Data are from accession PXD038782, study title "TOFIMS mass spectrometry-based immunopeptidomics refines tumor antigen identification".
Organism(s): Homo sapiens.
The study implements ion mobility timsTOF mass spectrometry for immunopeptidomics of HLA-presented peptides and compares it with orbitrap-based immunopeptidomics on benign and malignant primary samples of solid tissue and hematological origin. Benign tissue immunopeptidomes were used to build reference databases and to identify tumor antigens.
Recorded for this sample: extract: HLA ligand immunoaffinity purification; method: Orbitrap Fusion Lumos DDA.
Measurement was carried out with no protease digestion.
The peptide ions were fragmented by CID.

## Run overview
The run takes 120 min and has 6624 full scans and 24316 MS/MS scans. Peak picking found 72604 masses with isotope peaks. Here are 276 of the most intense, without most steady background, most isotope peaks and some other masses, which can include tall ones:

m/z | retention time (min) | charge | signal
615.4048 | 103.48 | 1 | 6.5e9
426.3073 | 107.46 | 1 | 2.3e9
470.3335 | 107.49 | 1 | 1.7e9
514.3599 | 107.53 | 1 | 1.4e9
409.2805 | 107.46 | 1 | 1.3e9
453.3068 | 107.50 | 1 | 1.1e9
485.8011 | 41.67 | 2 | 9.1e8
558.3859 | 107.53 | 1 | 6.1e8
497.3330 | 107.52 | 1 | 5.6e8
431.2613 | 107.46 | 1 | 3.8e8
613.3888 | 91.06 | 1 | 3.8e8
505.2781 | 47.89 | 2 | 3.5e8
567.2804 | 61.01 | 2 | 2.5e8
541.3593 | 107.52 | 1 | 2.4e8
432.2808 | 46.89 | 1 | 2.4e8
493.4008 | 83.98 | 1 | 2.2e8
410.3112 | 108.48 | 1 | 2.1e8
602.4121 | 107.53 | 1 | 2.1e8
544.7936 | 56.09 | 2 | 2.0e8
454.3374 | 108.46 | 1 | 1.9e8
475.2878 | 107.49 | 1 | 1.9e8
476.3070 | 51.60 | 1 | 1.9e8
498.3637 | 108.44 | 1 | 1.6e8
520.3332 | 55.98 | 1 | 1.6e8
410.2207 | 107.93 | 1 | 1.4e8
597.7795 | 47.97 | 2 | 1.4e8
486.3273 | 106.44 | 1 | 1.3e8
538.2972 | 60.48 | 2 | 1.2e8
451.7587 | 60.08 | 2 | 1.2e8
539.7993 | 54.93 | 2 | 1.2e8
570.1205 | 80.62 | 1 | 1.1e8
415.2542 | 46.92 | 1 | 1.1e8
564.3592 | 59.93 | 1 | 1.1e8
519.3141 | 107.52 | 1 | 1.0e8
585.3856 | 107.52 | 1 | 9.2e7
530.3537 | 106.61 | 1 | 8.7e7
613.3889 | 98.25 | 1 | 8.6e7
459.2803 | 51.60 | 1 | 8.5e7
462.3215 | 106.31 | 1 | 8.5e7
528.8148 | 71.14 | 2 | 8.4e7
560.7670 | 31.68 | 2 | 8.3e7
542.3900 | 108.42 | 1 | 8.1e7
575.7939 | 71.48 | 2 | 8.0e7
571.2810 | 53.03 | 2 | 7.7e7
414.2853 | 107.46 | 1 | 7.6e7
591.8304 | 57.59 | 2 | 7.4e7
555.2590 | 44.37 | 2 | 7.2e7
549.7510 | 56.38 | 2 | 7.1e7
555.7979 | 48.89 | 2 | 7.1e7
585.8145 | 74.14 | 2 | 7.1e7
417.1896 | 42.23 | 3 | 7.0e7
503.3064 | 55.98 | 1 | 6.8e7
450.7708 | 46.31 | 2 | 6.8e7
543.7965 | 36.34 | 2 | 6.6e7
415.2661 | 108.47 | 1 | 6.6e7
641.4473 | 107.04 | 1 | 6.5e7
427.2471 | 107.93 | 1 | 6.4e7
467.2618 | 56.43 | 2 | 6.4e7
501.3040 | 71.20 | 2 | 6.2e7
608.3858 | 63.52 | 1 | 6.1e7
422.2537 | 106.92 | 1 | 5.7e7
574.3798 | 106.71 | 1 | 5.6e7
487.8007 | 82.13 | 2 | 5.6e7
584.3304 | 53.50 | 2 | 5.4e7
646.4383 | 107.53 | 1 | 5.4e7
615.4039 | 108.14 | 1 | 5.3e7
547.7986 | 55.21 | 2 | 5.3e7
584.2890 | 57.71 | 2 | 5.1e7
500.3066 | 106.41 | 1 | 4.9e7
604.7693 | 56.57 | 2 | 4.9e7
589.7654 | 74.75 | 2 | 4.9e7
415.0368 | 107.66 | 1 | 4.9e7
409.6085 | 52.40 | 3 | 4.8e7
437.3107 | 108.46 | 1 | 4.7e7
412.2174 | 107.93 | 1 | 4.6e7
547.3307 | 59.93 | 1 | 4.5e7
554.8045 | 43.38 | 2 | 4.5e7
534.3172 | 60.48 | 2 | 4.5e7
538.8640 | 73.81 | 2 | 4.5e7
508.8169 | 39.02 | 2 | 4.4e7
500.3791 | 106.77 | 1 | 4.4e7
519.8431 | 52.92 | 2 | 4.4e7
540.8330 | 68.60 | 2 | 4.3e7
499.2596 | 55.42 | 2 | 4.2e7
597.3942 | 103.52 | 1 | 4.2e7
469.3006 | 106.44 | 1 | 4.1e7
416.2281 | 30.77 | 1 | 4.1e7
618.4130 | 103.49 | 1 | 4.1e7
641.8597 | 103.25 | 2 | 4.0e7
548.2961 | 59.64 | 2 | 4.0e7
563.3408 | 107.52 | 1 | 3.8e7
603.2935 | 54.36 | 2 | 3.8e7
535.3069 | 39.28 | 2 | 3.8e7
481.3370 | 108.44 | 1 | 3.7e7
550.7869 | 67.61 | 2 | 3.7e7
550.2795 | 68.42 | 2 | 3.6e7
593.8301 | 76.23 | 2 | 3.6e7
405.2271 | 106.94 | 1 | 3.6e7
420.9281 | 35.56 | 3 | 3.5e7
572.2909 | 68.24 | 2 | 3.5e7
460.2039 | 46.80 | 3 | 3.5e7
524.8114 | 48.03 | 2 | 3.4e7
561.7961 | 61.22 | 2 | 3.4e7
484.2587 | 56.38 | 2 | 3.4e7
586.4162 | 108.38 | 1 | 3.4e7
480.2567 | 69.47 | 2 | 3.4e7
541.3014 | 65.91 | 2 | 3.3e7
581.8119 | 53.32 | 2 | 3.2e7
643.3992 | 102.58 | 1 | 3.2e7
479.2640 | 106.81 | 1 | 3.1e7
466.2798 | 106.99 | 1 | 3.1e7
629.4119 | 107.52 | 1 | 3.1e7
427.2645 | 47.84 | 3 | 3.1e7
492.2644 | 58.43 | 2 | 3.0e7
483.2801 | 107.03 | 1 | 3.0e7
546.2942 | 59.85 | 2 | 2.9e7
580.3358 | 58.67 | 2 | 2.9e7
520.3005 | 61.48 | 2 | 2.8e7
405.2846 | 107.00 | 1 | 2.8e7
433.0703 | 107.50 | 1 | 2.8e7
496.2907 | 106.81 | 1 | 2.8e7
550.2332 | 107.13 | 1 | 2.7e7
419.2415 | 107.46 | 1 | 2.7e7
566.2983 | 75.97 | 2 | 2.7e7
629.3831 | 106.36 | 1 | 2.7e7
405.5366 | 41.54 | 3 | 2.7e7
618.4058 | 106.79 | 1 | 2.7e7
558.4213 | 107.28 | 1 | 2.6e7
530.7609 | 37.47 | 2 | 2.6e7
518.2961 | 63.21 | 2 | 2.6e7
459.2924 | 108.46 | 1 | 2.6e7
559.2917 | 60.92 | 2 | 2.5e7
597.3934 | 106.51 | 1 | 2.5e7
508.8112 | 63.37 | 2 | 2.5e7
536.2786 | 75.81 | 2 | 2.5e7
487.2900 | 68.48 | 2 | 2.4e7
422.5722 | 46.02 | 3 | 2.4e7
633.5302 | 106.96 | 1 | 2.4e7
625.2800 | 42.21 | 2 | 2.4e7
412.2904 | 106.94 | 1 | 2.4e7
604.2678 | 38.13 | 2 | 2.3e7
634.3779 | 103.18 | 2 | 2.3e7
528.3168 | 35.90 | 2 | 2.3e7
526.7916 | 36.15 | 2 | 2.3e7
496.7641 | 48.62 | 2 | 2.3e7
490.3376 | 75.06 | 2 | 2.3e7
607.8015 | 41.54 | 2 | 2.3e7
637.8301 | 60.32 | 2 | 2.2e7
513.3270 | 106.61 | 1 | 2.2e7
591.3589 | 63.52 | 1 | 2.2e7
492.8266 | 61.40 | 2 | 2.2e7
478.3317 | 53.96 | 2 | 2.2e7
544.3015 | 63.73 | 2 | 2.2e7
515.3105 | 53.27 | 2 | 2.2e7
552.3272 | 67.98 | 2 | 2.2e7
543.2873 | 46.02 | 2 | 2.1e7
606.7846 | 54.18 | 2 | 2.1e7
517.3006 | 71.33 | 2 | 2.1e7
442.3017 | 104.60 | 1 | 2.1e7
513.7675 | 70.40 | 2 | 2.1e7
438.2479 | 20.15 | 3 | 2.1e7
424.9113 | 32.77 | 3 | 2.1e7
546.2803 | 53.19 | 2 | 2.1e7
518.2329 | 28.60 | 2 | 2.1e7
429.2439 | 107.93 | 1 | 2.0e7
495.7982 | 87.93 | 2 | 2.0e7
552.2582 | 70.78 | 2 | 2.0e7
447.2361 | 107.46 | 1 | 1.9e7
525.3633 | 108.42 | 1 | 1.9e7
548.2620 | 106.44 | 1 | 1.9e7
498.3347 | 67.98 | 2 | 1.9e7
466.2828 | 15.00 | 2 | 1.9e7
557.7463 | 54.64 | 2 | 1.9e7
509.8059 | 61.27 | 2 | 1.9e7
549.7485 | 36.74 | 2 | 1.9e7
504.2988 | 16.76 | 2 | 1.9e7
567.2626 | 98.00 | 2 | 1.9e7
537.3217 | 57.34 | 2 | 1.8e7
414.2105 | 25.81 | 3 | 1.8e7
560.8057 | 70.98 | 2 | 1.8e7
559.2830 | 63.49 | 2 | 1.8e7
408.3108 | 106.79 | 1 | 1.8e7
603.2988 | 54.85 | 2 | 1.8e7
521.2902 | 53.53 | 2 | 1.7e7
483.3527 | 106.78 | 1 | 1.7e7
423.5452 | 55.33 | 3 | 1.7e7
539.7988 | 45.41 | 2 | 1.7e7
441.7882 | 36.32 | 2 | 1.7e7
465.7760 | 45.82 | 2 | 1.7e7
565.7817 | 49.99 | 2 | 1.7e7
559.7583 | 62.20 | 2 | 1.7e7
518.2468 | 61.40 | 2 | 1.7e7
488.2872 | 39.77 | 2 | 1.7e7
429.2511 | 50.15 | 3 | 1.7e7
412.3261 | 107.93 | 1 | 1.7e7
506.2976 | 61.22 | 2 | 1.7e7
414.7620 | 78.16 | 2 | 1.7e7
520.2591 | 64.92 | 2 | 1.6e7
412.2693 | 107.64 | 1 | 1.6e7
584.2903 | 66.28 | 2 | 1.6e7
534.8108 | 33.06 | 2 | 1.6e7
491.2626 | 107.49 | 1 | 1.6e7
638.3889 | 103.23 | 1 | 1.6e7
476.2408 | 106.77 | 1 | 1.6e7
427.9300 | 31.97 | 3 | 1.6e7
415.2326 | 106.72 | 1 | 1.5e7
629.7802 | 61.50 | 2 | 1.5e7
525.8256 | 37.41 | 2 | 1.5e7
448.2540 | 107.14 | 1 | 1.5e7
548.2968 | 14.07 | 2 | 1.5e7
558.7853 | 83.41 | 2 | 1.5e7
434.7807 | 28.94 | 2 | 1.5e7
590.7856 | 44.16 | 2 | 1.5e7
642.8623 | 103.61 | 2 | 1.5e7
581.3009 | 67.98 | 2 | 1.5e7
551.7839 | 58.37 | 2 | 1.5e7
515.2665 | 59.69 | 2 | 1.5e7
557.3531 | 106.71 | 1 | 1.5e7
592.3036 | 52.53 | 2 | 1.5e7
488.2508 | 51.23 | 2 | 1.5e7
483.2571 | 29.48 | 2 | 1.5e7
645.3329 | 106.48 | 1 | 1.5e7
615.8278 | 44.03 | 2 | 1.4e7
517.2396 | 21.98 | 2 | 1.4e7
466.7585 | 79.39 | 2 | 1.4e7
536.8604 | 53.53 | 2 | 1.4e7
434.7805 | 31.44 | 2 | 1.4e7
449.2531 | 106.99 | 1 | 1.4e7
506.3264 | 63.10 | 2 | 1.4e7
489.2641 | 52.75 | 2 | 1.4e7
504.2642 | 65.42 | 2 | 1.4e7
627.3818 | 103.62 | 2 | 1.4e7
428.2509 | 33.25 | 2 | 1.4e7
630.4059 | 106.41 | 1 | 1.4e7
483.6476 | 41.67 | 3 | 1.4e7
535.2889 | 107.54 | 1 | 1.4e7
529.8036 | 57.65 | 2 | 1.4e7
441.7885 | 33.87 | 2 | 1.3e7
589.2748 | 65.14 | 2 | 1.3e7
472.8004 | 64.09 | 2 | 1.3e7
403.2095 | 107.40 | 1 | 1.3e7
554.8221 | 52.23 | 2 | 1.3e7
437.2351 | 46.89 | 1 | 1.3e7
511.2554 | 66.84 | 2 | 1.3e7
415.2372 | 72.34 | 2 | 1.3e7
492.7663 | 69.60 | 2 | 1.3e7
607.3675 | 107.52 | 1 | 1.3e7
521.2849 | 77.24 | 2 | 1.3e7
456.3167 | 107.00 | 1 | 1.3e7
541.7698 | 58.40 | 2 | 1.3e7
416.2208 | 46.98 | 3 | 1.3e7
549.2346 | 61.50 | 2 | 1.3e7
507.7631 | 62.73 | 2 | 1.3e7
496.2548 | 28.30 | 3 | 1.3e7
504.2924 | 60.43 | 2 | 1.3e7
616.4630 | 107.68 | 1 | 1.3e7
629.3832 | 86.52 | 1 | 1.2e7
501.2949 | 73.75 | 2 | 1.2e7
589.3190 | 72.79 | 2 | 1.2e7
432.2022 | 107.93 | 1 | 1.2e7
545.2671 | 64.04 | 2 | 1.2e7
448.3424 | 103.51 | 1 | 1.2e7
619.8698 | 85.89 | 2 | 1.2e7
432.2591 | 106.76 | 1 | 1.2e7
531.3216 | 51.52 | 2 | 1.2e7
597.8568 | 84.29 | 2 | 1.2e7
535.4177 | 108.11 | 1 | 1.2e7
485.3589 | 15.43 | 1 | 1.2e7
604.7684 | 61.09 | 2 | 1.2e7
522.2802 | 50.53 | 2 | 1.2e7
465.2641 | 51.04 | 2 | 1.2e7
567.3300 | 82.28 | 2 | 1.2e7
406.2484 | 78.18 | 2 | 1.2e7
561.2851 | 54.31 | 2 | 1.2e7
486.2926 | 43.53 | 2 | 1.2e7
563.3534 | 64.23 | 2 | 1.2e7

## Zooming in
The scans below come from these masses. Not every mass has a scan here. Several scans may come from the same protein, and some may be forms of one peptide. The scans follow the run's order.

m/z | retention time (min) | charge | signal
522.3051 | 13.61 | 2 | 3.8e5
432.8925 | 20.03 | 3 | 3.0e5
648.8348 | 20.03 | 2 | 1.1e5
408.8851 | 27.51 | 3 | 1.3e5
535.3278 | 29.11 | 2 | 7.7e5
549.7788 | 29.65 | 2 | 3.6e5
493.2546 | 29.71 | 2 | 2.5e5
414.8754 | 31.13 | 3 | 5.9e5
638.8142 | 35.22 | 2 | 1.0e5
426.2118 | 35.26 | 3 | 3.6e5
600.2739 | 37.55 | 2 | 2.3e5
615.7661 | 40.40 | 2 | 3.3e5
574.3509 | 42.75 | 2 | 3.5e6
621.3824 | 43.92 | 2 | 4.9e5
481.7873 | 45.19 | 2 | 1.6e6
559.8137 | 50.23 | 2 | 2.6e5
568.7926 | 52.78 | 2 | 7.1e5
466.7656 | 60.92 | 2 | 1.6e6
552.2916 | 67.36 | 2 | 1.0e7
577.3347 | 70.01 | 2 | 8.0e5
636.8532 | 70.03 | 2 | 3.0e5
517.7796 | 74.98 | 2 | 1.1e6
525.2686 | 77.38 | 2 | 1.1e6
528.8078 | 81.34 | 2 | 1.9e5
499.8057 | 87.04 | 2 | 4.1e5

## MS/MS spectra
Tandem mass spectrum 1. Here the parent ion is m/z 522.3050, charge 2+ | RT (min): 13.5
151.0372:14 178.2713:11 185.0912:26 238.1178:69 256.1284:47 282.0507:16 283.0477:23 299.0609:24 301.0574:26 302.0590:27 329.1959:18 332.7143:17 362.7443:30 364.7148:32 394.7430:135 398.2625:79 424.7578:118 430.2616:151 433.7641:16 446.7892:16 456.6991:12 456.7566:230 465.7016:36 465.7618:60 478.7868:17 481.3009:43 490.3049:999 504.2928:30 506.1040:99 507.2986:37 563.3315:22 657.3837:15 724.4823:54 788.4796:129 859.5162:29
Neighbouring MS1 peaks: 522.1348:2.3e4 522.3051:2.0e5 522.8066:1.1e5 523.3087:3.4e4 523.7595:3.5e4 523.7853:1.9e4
Candidates:
1. SPAPKRM[Oxidation]KL (99%)
From: Class E basic helix-loop-helix protein 41 (BHLHE41, Q9C0J9)
Assigned peaks: b2+ (185.0912), b3-H2O+ (238.1178), b3+ (256.1284), y6-CH4SO++ (362.7443), y6++ (394.7430), y7-CH4SO++ (398.2625), y7++ (430.2616), y8-CH4SO++ (446.7892), b8++ (456.7566), y8++ (478.7868), p-CH4SO++ (490.3049), y4+ (563.3315), int PKRM[Oxidation]K (657.3837), y6-CH4SO+ (724.4823), y6+ (788.4796), y7+ (859.5162)

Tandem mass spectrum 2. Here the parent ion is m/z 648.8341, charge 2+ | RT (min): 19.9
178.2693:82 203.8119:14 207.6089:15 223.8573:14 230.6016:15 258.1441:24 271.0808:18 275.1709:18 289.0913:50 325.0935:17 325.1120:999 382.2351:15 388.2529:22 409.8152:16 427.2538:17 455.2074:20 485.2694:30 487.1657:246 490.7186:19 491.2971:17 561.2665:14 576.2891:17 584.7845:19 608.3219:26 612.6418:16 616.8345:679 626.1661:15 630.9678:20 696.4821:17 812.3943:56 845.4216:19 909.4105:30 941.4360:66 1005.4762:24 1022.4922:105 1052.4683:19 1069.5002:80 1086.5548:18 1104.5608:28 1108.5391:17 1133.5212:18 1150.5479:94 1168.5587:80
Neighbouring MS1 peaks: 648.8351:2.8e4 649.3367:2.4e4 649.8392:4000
Candidates:
1. KVQEM[Oxidation]NYIQK (99%)
From: Long-chain-fatty-acid--CoA ligase 4 (ACSL4, O60488)
Assigned peaks: y2-NH3+ (258.1441), y2+ (275.1709), y3+ (388.2529), b7++ (455.2074), b4+ (485.2694), y9++ (584.7845), p-CH4SO++ (616.8345), y6+ (812.3943), b7+ (909.4105), y7+ (941.4360), b8-NH3+ (1005.4762), b8+ (1022.4922), y8-NH3+ (1052.4683), y8+ (1069.5002), b9-CH4SO+ (1086.5548), y9-CH4SO+ (1104.5608), b9-NH3+ (1133.5212), b9+ (1150.5479), y9+ (1168.5587)

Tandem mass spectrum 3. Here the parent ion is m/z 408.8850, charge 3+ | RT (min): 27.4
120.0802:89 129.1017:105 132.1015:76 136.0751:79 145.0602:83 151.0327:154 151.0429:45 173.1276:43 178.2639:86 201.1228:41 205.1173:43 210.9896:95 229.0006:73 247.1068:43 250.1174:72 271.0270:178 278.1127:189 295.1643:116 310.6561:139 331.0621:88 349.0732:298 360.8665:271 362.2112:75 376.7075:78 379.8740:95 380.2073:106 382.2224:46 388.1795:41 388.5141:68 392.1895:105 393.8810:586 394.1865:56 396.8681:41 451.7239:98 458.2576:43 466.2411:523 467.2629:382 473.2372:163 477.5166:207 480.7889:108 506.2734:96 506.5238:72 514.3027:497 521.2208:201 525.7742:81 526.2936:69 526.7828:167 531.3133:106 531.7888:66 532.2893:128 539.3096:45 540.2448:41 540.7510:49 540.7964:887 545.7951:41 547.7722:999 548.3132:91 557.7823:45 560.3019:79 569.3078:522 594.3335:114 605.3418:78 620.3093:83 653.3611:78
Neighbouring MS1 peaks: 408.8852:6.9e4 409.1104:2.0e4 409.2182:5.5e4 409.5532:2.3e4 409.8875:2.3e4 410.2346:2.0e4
Candidates:
1. SGFGKKFYYK (99%)
From: Membrane cofactor protein (CD46, P15529)
Assigned peaks: immonium F (120.0802), y1-H2O+ (129.1017), immonium Y (136.0751), b2+ (145.0602), y4++ (310.6561), y8+++ (360.8665), b7++ (376.7075), y9+++ (379.8740), y9+++ isotope (380.2073), y7++ (467.2629), y3+ (473.2372), y8-NH3++ (532.2893), y8++ (540.7964), y9++ (569.3078), b6+ (605.3418), y4+ (620.3093)

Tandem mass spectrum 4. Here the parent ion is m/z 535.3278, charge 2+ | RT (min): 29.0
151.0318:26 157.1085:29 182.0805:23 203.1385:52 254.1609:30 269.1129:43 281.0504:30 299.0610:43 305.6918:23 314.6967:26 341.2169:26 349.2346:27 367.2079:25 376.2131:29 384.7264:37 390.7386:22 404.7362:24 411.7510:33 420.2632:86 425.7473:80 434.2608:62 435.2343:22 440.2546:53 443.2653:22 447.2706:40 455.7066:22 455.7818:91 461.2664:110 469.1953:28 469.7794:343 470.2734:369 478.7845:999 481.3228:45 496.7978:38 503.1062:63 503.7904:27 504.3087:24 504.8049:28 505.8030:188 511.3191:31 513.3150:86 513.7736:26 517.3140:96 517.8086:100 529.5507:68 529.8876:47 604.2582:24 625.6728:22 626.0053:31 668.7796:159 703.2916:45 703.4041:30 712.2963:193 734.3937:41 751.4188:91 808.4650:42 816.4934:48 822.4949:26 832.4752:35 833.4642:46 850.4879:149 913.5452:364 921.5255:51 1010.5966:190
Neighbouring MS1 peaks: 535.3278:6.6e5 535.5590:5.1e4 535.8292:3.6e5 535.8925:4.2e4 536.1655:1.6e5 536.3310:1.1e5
Candidates:
1. RPLRSTGVAL (90%)
Assigned peaks: y2+ (203.1385), b2+ (254.1609), b5++ (305.6918), y4-H2O+ (341.2169), b3-H2O+ (349.2346), b7-NH3++ (376.2131), b7++ (384.7264), b8-NH3++ (425.7473), b8++ (434.2608), b9-NH3++ (461.2664), b9++ (469.7794), y7+ (703.4041), b7-NH3+ (751.4188), y8+ (816.4934), b8-NH3+ (850.4879), y9+ (913.5452), b9-NH3+ (921.5255)

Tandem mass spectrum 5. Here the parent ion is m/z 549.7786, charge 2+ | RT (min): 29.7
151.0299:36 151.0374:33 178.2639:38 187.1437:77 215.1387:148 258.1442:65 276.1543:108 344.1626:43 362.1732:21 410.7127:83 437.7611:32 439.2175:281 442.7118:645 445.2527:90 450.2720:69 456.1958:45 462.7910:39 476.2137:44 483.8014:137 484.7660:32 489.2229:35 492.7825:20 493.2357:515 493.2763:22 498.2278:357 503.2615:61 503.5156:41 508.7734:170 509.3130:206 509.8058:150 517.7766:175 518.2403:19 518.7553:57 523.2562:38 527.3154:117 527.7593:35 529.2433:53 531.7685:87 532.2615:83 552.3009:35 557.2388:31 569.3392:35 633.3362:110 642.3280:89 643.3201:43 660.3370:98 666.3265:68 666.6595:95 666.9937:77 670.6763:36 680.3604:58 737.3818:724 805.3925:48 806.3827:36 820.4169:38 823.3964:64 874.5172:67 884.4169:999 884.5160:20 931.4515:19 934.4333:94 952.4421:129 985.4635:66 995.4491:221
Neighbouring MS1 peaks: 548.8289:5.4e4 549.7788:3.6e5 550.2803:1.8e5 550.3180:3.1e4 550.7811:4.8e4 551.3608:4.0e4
Candidates:
1. LTM[Oxidation]GQLYEK (99%)
From: Gamma-aminobutyric acid receptor-associated protein-like 2 (GABARAPL2, P60520)
Assigned peaks: a2+ (187.1437), b2+ (215.1387), y2-H2O+ (258.1442), y2+ (276.1543), b3-H2O+ (344.1626), b3+ (362.1732), y7-CH4SO++ (410.7127), y3+ (439.2175), y7++ (442.7118), y8++ (493.2357), p-CH4SO++ (517.7766), b5-H2O+ (529.2433), y4+ (552.3009), b6-H2O+ (642.3280), b6+ (660.3370), y5+ (680.3604), y6+ (737.3818), b7-H2O+ (805.3925), y7-CH4SO+ (820.4169), b7+ (823.3964), y7+ (884.4169), b8-H2O+ (934.4333), b8+ (952.4421), y8+ (985.4635)

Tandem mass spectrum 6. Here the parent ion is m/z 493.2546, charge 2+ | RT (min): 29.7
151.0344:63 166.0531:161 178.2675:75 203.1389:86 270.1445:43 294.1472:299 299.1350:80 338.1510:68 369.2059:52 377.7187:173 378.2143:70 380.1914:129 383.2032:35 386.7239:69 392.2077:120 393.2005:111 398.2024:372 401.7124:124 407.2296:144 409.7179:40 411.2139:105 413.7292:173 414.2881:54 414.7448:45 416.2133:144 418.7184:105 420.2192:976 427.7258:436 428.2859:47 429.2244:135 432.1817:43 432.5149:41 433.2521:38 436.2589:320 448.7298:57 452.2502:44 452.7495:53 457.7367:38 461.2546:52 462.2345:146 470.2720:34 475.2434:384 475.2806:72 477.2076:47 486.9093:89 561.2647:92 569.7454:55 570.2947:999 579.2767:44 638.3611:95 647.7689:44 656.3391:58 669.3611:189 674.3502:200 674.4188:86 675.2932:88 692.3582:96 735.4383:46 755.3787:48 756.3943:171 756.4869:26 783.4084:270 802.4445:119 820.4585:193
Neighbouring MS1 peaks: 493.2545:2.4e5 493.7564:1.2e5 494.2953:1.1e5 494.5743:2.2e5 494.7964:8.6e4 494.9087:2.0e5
Candidates:
1. AGTSVYLKM[Oxidation] (99%)
From: L-serine dehydratase/L-threonine deaminase (SDS, P20132)
Assigned peaks: y1+ (166.0531), y2+ (294.1472), b4-H2O+ (299.1350), b5-H2O+ (398.2024), y3+ (407.2296), b5+ (416.2133), y7-H2O++ (420.2192), y7++ (429.2244), y8-H2O++ (448.7298), y8++ (457.7367), p-CH4SO++ (461.2546), b6-H2O+ (561.2647), y4+ (570.2947), b6+ (579.2767), y5+ (669.3611), b7-H2O+ (674.3502), b7+ (692.3582), y6+ (756.3943), b8-H2O+ (802.4445), b8+ (820.4585)

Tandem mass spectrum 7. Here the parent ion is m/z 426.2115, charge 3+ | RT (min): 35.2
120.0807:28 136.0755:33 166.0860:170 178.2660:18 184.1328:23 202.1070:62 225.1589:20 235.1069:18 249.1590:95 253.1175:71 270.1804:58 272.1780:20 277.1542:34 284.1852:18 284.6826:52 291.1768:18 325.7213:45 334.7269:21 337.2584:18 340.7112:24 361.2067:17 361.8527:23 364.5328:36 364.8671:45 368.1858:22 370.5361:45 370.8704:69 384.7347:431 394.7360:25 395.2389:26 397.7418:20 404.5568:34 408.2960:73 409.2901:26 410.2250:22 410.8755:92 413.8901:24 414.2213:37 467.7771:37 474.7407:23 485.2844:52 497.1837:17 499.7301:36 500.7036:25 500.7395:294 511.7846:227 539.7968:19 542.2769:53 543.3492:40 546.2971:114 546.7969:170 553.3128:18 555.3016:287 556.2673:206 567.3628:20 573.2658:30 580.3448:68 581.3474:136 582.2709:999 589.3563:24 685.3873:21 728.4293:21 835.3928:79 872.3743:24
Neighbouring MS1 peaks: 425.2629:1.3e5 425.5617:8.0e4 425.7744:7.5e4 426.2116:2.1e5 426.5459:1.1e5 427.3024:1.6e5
Candidates:
1. IYKEEREYF (99%)
From: Sorting nexin-7 (SNX7, Q9UNH6)
Assigned peaks: immonium F (120.0807), immonium Y (136.0755), y1+ (166.0860), a2+ (249.1590), b2+ (277.1542), b6++ (410.2250), b7++ (474.7407), y7++ (500.7395), b8++ (556.2673), y8-H2O++ (573.2658), y8++ (582.2709), y6+ (872.3743)

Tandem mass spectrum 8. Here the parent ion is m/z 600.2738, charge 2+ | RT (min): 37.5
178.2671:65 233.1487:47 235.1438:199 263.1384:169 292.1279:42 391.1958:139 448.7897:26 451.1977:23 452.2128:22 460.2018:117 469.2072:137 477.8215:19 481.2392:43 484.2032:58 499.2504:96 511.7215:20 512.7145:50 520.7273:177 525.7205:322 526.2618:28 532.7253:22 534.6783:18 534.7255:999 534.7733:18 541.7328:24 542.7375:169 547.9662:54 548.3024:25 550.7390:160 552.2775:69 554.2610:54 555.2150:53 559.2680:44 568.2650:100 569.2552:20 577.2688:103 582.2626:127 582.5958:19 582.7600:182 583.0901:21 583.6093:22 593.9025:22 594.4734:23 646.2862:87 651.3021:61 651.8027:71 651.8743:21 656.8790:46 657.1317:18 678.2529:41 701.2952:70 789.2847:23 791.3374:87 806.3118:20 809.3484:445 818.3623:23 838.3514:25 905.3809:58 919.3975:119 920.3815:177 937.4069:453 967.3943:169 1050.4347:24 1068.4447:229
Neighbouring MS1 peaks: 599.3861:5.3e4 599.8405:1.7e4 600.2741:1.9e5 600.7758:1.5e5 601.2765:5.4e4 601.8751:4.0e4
Candidates:
1. VYQYM[Oxidation]HETI (99%)
From: Protein lin-7 homolog A (LIN7A, O14910)
Assigned peaks: y2+ (233.1487), a2+ (235.1438), b2+ (263.1384), int YQ (292.1279), b3+ (391.1958), y7-H2O++ (460.2018), y7++ (469.2072), y4-H2O+ (481.2392), b7++ (484.2032), y4+ (499.2504), b8-H2O++ (525.7205), a4+ (526.2618), b8++ (534.7255), y8-H2O++ (541.7328), y8++ (550.7390), b4+ (554.2610), y5+ (646.2862), b5+ (701.2952), y6-H2O+ (791.3374), y6+ (809.3484), b6+ (838.3514), y7-H2O+ (919.3975), y7-NH3+ (920.3815), y7+ (937.4069), b7+ (967.3943), b8-H2O+ (1050.4347), b8+ (1068.4447)

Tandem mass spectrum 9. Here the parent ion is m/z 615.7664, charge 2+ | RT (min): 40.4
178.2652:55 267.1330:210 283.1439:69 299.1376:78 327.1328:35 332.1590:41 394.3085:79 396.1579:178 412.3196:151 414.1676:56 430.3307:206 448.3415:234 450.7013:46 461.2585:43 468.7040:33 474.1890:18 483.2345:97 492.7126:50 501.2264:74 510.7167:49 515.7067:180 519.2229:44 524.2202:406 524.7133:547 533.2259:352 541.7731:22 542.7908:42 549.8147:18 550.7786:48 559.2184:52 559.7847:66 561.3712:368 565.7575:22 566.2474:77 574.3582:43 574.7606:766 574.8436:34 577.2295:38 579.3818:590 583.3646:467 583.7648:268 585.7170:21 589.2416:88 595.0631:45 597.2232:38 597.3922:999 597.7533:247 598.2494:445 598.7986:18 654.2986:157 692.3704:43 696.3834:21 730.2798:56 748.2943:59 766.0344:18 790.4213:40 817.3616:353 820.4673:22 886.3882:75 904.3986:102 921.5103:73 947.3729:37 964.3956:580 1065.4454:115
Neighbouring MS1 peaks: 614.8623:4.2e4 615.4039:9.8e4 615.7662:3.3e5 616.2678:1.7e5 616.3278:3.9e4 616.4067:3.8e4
Candidates:
1. YYRGNYM[Oxidation]TF (99%)
From: ATP-binding cassette sub-family F member 1 (ABCF1, Q8NE71)
Assigned peaks: y2+ (267.1330), a2+ (299.1376), b2+ (327.1328), y3-H2O+ (396.1579), y3+ (414.1676), b7-NH3++ (474.1890), b3+ (483.2345), b8-H2O++ (524.2202), b8-NH3++ (524.7133), b8++ (533.2259), y4-H2O+ (559.2184), y4+ (577.2295), p-CH4SO++ (583.7648), b5+ (654.2986), y6-H2O+ (730.2798), y6+ (748.2943), b6+ (817.3616), y7-H2O+ (886.3882), y7+ (904.3986), b7-NH3+ (947.3729), b7+ (964.3956), b8+ (1065.4454)

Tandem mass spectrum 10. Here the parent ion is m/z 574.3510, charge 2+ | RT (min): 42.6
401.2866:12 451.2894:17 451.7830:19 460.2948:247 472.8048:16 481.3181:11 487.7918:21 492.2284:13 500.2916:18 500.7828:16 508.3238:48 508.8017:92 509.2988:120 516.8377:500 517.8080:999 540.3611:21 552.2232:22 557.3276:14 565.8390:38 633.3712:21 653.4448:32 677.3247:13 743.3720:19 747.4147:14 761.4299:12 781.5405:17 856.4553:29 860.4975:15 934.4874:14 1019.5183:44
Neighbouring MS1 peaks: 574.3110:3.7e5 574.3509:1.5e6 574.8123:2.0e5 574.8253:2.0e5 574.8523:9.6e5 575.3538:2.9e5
Candidates:
1. DAYKIRIRI (99%)
From: GTP-binding protein Rit1 (RIT1, Q92963)
Assigned peaks: y3+ (401.2866), y7-NH3++ (472.8048), y7++ (481.3181), b8-NH3++ (500.2916), y8-NH3++ (508.3238), b8++ (508.8017), y8++ (516.8377), y4-NH3+ (540.3611), p-NH3++ (565.8390), y5-NH3+ (653.4448), b6+ (747.4147), y6-NH3+ (781.5405), b7+ (860.4975)

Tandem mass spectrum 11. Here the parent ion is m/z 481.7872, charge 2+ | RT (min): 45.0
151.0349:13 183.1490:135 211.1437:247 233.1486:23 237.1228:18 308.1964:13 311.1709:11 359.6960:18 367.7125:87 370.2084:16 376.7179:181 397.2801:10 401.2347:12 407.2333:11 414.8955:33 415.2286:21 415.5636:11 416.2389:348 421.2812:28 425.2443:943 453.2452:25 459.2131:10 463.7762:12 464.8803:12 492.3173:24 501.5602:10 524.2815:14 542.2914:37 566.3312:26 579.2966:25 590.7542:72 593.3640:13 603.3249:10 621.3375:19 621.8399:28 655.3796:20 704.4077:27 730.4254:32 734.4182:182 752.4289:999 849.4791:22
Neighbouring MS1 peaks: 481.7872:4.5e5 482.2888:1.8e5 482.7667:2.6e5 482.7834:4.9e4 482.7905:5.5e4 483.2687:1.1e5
Candidates:
1. IPPLATHTI (99%)
From: Membrane cofactor protein (CD46, P15529)
Assigned peaks: a2+ (183.1490), b2+ (211.1437), y2+ (233.1486), b3+ (308.1964), y7-H2O++ (367.7125), y3+ (370.2084), y7++ (376.7179), b8-H2O++ (407.2333), b8++ (416.2389), b4+ (421.2812), y8++ (425.2443), y4-H2O+ (453.2452), b5+ (492.3173), y5-H2O+ (524.2815), y5+ (542.2914), b6+ (593.3640), int PLATHT (621.3375), y6+ (655.3796), b7+ (730.4254), y7-H2O+ (734.4182), y7+ (752.4289), y8+ (849.4791)

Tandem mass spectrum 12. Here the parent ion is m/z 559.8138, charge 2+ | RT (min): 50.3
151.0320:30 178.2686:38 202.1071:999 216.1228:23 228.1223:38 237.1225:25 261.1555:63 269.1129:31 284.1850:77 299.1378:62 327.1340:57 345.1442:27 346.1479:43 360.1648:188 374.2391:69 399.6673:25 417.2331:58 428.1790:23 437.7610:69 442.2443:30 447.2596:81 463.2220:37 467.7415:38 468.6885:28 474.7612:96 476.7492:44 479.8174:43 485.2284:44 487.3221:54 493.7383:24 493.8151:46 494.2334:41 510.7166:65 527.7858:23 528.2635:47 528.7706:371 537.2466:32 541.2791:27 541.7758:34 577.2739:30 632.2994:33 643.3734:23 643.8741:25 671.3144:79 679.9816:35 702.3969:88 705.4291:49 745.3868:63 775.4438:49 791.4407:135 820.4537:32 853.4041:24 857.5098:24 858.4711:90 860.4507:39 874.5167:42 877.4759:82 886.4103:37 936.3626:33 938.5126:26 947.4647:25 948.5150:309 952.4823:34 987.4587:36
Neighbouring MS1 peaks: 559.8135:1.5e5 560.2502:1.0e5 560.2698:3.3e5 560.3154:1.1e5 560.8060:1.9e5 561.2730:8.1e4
Candidates:
1. AVAGDFALINK (99%)
From: Arginyl-tRNA--protein transferase 1 (ATE1, O95260)
Assigned peaks: y2+ (261.1555), y3+ (374.2391), y9++ (474.7612), y4+ (487.3221), b7+ (632.2994), y6+ (705.4291), b8+ (745.3868), y7+ (820.4537), b9+ (858.4711), y8-NH3+ (860.4507), y8+ (877.4759), y9+ (948.5150)

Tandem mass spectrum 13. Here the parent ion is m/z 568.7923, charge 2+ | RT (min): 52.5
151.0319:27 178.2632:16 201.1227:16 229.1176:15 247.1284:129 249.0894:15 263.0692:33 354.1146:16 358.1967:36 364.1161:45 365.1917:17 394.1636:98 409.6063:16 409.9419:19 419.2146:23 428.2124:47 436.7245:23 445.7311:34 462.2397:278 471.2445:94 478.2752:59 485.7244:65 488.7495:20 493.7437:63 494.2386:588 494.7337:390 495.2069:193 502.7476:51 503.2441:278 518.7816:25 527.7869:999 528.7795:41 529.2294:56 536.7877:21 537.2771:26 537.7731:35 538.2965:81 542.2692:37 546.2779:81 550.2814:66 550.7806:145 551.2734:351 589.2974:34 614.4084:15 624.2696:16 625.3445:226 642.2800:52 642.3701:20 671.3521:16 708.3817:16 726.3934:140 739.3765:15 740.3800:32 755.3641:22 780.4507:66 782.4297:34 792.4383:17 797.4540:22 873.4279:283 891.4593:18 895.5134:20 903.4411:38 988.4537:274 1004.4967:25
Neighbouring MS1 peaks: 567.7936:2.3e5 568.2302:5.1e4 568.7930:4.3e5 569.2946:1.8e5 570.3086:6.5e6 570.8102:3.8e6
Candidates:
1. QPRLFTM[Oxidation]DL (99%)
From: Transformation/transcription domain-associated protein (TRRAP, Q9Y4A5)
Assigned peaks: y2-H2O+ (229.1176), y2+ (247.1284), int TM[Oxidation] (249.0894), int M[Oxidation]D (263.0692), int TM[Oxidation]D (364.1161), b3-NH3+ (365.1917), y3+ (394.1636), b7-H2O++ (436.7245), b7++ (445.7311), b4-NH3+ (478.2752), b8-H2O++ (494.2386), b8-NH3++ (494.7337), y4+ (495.2069), b8++ (503.2441), y5-H2O+ (624.2696), b5-NH3+ (625.3445), y5+ (642.2800), b5+ (642.3701), b6-NH3+ (726.3934), y6+ (755.3641), b7-NH3+ (873.4279), b8-NH3+ (988.4537)

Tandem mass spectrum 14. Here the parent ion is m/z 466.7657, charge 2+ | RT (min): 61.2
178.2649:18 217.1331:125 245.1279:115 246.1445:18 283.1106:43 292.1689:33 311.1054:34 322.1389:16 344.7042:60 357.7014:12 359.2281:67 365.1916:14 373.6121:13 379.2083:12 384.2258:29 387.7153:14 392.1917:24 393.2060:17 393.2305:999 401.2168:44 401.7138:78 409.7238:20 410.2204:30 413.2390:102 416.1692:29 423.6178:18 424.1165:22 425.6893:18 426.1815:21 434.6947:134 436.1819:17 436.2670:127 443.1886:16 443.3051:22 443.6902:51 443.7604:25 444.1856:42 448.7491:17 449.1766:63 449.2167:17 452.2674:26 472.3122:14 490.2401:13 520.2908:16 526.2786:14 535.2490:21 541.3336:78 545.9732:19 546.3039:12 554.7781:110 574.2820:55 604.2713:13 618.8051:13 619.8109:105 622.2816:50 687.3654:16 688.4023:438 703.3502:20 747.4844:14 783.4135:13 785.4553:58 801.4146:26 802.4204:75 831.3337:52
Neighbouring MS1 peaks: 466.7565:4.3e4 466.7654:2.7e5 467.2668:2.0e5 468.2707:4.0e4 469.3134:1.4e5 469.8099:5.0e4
Candidates:
1. FPFKPPSI (99%)
From: Ubiquitin-conjugating enzyme E2 J2 (UBE2J2, Q8N2K1)
Assigned peaks: a2+ (217.1331), b2+ (245.1279), y6++ (344.7042), b6++ (357.7014), y7-H2O++ (384.2258), b3+ (392.1917), y7++ (393.2305), b7++ (401.2168), y4+ (413.2390), b4+ (520.2908), y5+ (541.3336), y6+ (688.4023), b7-H2O+ (783.4135), y7+ (785.4553)

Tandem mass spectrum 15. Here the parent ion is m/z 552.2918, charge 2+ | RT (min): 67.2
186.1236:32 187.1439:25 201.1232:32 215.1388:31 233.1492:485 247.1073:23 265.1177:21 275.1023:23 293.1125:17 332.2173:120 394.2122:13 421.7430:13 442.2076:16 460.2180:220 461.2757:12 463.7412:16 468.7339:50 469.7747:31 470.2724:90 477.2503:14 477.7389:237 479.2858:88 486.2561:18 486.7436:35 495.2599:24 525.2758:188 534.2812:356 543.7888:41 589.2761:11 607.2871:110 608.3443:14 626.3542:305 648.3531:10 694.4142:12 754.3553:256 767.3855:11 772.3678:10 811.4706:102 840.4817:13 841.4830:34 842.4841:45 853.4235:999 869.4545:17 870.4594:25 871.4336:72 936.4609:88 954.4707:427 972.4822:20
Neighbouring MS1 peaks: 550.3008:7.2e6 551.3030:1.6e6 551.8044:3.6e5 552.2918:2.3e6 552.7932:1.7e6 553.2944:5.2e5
Candidates:
1. EYGKFFVTL (99%)
From: Rho GTPase-activating protein 17 (ARHGAP17, Q68EM7)
Assigned peaks: int GK (186.1236), int VT (201.1232), y2-H2O+ (215.1388), y2+ (233.1492), a2+ (265.1177), b2-H2O+ (275.1023), b2+ (293.1125), y3+ (332.2173), int FFV (394.2122), b4-H2O+ (460.2180), y4-H2O+ (461.2757), b8-H2O++ (477.7389), y4+ (479.2858), b8++ (486.7436), int FFVT (495.2599), b5-H2O+ (607.2871), y5-H2O+ (608.3443), y5+ (626.3542), b6-H2O+ (754.3553), b6+ (772.3678), y7+ (811.4706), b7-H2O+ (853.4235), b7+ (871.4336), b8-H2O+ (954.4707), b8+ (972.4822)

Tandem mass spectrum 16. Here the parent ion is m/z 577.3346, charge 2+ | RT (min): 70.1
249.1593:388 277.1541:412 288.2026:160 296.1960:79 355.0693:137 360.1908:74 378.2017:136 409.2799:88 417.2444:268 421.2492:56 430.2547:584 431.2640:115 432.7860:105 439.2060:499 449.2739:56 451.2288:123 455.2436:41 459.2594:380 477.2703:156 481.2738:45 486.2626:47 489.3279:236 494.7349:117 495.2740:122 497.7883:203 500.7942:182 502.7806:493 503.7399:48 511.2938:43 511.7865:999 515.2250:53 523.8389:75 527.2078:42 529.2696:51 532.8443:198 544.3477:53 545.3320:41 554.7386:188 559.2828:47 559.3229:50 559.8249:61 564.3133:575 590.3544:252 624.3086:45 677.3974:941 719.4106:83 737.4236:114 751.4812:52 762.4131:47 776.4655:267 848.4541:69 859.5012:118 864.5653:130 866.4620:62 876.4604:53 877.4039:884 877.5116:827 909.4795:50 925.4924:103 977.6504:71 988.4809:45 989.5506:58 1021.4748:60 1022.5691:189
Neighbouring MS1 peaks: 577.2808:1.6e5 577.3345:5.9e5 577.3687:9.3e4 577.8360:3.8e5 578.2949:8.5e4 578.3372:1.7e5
Candidates:
1. IYTVLFERL (99%)
From: Mitochondrial 2-oxoglutarate/malate carrier protein (SLC25A11, Q02978)
Assigned peaks: a2+ (249.1593), b2+ (277.1541), y2+ (288.2026), b3-H2O+ (360.1908), b3+ (378.2017), y3+ (417.2444), y7-H2O++ (430.2547), a4+ (449.2739), b4-H2O+ (459.2594), b4+ (477.2703), b8-H2O++ (502.7806), b8++ (511.7865), y4+ (564.3133), b5+ (590.3544), y5+ (677.3974), b6-H2O+ (719.4106), b6+ (737.4236), y6+ (776.4655), b7-H2O+ (848.4541), y7-H2O+ (859.5012), b7+ (866.4620), y7+ (877.5116), b8+ (1022.5691)

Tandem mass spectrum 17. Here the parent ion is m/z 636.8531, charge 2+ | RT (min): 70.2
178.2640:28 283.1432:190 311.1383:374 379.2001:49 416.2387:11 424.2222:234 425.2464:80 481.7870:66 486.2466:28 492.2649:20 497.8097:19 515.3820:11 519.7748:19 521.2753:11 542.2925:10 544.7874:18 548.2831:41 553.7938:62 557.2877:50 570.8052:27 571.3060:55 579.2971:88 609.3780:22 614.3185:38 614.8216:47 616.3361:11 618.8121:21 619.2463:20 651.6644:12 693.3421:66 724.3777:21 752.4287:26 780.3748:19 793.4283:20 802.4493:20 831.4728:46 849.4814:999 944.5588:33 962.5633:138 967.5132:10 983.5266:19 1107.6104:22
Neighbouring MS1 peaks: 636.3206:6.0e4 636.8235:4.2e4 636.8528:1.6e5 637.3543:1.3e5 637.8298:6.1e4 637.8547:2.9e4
Relative to scan 11, the neutral mass is about 310.13 Da heavier. Shared peaks include scan 11's y5+, y7+, y8+ and y8++. Moved by the same mass, divided by the ion's charge: that scan's b2+ to 521.2753 (b4+ here), b5+ to 802.4493 (b7+ here), b8++ to 571.3060 (b10++ here).
Candidates:
1. FYIPPLATHTI (99%)
From: Membrane cofactor protein (CD46, P15529)
Assigned peaks: a2+ (283.1432), b2+ (311.1383), y8-H2O++ (416.2387), b3+ (424.2222), y8++ (425.2464), y9++ (481.7870), b4+ (521.2753), y5+ (542.2925), b10++ (571.3060), y7+ (752.4287), b7+ (802.4493), y8-H2O+ (831.4728), y8+ (849.4814), y9-H2O+ (944.5588), y9+ (962.5633), y10-H2O+ (1107.6104)

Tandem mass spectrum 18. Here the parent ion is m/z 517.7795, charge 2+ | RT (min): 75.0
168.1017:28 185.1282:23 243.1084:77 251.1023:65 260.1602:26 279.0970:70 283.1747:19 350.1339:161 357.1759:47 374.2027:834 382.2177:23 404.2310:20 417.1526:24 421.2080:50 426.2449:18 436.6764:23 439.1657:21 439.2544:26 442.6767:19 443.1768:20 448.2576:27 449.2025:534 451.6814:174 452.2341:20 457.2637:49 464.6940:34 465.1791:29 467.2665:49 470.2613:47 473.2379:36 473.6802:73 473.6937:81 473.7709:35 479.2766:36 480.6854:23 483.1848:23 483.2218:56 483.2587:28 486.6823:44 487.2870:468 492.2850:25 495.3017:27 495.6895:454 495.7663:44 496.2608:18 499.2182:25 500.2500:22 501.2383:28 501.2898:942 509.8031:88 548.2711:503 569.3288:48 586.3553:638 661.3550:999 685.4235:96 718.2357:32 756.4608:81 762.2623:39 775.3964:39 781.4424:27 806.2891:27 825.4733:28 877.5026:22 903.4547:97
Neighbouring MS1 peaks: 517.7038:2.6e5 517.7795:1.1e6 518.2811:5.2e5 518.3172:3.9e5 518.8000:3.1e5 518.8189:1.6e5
Candidates:
1. DYAVVLNQL (99%)
From: Cullin-7 (CUL7, Q14999)
Assigned peaks: int NQ (243.1084), a2+ (251.1023), y2+ (260.1602), b2+ (279.0970), b3+ (350.1339), y3-NH3+ (357.1759), y3+ (374.2027), a4+ (421.2080), b4+ (449.2025), y4-NH3+ (470.2613), y4+ (487.2870), b5+ (548.2711), y5-NH3+ (569.3288), y5+ (586.3553), b6+ (661.3550), y6+ (685.4235), y7+ (756.4608), b7+ (775.3964), b8+ (903.4547)

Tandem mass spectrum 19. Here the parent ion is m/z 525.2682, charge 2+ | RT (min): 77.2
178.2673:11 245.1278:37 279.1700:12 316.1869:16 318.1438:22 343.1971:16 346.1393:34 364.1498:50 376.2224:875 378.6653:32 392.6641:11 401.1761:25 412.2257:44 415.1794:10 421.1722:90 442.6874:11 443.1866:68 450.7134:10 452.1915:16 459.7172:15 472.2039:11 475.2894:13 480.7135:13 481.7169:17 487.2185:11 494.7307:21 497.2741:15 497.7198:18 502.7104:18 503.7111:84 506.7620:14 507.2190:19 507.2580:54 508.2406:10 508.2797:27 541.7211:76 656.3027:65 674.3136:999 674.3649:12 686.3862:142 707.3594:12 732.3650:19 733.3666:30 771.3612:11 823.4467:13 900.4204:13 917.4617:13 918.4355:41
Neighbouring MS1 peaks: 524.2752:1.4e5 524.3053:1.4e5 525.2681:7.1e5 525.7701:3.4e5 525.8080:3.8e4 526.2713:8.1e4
Candidates:
1. EYAPNVPFL (99%)
From: Rho-related GTP-binding protein RhoQ (RHOQ, P17081)
Assigned peaks: int PF (245.1278), y2+ (279.1700), b3-H2O+ (346.1393), b3+ (364.1498), y3+ (376.2224), y4+ (475.2894), b6-H2O+ (656.3027), b6+ (674.3136), y6+ (686.3862), b7+ (771.3612), b8-H2O+ (900.4204), b8+ (918.4355)

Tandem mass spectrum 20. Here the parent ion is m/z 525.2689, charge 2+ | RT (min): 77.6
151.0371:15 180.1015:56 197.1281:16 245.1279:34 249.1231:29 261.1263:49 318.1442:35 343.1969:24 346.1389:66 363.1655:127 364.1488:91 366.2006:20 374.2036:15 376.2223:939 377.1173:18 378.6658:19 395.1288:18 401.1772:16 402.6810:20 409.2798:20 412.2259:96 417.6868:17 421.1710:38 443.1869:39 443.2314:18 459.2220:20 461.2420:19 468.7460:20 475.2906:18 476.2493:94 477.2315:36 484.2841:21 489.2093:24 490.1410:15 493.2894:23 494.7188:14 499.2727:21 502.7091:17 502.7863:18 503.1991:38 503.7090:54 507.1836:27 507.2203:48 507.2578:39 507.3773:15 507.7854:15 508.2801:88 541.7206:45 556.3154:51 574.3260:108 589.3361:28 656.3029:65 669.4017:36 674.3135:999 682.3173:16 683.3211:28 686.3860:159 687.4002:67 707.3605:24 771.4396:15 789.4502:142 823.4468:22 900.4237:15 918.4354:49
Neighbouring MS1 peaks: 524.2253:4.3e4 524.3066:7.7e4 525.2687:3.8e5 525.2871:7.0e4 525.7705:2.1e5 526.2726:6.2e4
The same precursor as scan 19 and at about the same time. The peaks in common include scan 19's b3+, b6+, b8+, y3+, y4+ and y6+.
Candidates:
1. EYAPNVPFL (99%)
From: Rho-related GTP-binding protein RhoQ (RHOQ, P17081)
Assigned peaks: int VP (197.1281), int PF (245.1279), b3-H2O+ (346.1389), b3+ (364.1488), y3+ (376.2223), b4-H2O+ (443.1869), y4+ (475.2906), y5+ (589.3361), b6-H2O+ (656.3029), b6+ (674.3135), y6+ (686.3860), b8-H2O+ (900.4237), b8+ (918.4354)

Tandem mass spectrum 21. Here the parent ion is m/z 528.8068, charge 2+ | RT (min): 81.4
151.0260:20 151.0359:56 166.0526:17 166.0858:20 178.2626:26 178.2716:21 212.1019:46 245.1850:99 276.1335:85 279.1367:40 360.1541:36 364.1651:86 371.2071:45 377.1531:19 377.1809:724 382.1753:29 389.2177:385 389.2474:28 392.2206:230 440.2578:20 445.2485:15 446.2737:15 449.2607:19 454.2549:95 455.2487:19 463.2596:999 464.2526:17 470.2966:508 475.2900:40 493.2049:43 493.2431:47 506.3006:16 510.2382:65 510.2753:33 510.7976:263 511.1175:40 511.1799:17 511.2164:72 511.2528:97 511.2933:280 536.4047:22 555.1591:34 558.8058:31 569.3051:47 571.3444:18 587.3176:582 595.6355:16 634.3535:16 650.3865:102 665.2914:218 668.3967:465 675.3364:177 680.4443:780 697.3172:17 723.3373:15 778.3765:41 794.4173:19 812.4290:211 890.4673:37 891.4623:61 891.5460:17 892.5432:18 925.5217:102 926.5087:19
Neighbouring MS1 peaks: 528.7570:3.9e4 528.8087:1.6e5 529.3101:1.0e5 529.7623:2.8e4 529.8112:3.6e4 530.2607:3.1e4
Candidates:
1. QFLPTPQLL (99%)
From: Class E basic helix-loop-helix protein 41 (BHLHE41, Q9C0J9)
Assigned peaks: y2+ (245.1850), b2+ (276.1335), b3-H2O+ (371.2071), b3+ (389.2177), y4+ (470.2966), b5-H2O+ (569.3051), y5+ (571.3444), b5+ (587.3176), y6-H2O+ (650.3865), y6+ (668.3967), b7-H2O+ (794.4173), b7+ (812.4290)

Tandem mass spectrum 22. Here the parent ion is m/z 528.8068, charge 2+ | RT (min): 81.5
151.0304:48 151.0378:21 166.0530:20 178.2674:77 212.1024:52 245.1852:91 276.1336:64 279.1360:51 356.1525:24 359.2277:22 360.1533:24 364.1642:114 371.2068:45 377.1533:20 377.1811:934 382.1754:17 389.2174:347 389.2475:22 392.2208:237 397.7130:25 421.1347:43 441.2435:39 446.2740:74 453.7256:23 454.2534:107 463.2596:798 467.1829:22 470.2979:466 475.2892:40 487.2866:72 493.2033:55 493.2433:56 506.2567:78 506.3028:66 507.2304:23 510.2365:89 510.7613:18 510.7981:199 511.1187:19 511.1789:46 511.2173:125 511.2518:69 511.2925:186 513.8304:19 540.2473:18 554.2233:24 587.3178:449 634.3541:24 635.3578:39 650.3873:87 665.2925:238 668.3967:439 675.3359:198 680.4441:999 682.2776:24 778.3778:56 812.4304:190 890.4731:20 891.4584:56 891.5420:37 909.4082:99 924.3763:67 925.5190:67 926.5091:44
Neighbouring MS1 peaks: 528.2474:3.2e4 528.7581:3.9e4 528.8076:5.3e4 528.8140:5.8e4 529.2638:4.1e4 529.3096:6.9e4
Same precursor as scan 21 and at about the same time. Shared peaks include that scan's b2+, b3+, b5+, b7+, y2+, y4+ and y6+.
Candidates:
1. QFLPTPQLL (98%)
From: Class E basic helix-loop-helix protein 41 (BHLHE41, Q9C0J9)
Assigned peaks: y2+ (245.1852), b2+ (276.1336), b3-H2O+ (371.2068), b3+ (389.2174), y4+ (470.2979), b5+ (587.3178), y6-H2O+ (650.3873), y6+ (668.3967), b7+ (812.4304), b8+ (925.5190)

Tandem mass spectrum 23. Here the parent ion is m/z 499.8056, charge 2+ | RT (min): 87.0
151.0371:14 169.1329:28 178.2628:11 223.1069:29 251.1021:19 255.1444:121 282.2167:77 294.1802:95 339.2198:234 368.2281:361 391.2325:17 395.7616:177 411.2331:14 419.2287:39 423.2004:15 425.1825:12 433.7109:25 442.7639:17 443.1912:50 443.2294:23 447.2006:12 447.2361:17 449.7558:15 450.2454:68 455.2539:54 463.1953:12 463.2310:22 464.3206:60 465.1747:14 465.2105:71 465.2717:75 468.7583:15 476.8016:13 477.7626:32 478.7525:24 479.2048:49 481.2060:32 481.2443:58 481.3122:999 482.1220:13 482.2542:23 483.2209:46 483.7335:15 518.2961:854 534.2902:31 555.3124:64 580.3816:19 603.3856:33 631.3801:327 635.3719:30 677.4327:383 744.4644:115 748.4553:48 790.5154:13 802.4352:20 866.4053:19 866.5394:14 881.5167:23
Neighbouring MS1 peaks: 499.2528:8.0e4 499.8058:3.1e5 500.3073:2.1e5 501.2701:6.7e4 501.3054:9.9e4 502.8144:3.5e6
Candidates:
1. [Gln->pyro-Glu]-QPLPVILHV (99%)
From: Activating transcription factor 7-interacting protein 1 (ATF7IP, Q6VMQ6)
Assigned peaks: y2+ (255.1444), a3+ (294.1802), y6++ (339.2198), y3+ (368.2281), a4+ (391.2325), y7++ (395.7616), b4+ (419.2287), y4+ (481.3122), b5+ (518.2961), y5+ (580.3816), a6+ (603.3856), b6+ (631.3801), y6+ (677.4327), b7+ (744.4644), y7+ (790.5154), b8+ (881.5167)

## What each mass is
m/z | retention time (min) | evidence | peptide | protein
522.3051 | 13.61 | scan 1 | SPAPKRM[Oxidation]KL | BHLHE41
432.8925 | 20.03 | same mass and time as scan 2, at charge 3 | KVQEM[Oxidation]NYIQK | ACSL4
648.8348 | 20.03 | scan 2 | KVQEM[Oxidation]NYIQK | ACSL4
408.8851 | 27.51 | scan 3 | SGFGKKFYYK | CD46
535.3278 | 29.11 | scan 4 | RPLRSTGVAL | -
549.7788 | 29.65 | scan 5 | LTM[Oxidation]GQLYEK | GABARAPL2
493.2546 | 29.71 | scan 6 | AGTSVYLKM[Oxidation] | SDS
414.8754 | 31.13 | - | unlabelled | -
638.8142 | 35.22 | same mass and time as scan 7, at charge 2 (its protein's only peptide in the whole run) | IYKEEREYF | SNX7 (rests on one peptide)
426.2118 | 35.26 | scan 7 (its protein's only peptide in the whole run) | IYKEEREYF | SNX7 (rests on one peptide)
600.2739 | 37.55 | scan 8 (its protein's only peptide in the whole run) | VYQYM[Oxidation]HETI | LIN7A (rests on one peptide)
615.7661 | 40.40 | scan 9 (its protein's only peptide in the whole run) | YYRGNYM[Oxidation]TF | ABCF1 (rests on one peptide)
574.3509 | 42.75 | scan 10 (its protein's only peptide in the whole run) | DAYKIRIRI | RIT1 (rests on one peptide)
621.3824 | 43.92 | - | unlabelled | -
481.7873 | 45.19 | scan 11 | IPPLATHTI | CD46
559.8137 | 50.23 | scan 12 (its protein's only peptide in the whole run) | AVAGDFALINK | ATE1 (rests on one peptide)
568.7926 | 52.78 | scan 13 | QPRLFTM[Oxidation]DL | TRRAP
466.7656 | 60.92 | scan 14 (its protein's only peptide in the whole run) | FPFKPPSI | UBE2J2 (rests on one peptide)
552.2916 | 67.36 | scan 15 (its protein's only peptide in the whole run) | EYGKFFVTL | ARHGAP17 (rests on one peptide)
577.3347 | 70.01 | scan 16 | IYTVLFERL | SLC25A11
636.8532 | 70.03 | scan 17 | FYIPPLATHTI | CD46
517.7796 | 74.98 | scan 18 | DYAVVLNQL | CUL7
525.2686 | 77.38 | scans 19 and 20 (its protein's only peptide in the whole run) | EYAPNVPFL | RHOQ (rests on one peptide)
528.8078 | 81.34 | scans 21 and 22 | QFLPTPQLL | BHLHE41
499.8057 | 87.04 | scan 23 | [Gln->pyro-Glu]-QPLPVILHV | ATF7IP

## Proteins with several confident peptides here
- Scans 1, 21 and 22: 2 peptides of Class E basic helix-loop-helix protein 41 (BHLHE41, Q9C0J9). These scans cover residues 172-180 and 274-282 of its 482 residues.
- Scans 3, 11 and 17: 3 peptides of Membrane cofactor protein (CD46, P15529). These scans cover residues 69-79 and 240-249 of its 392 residues.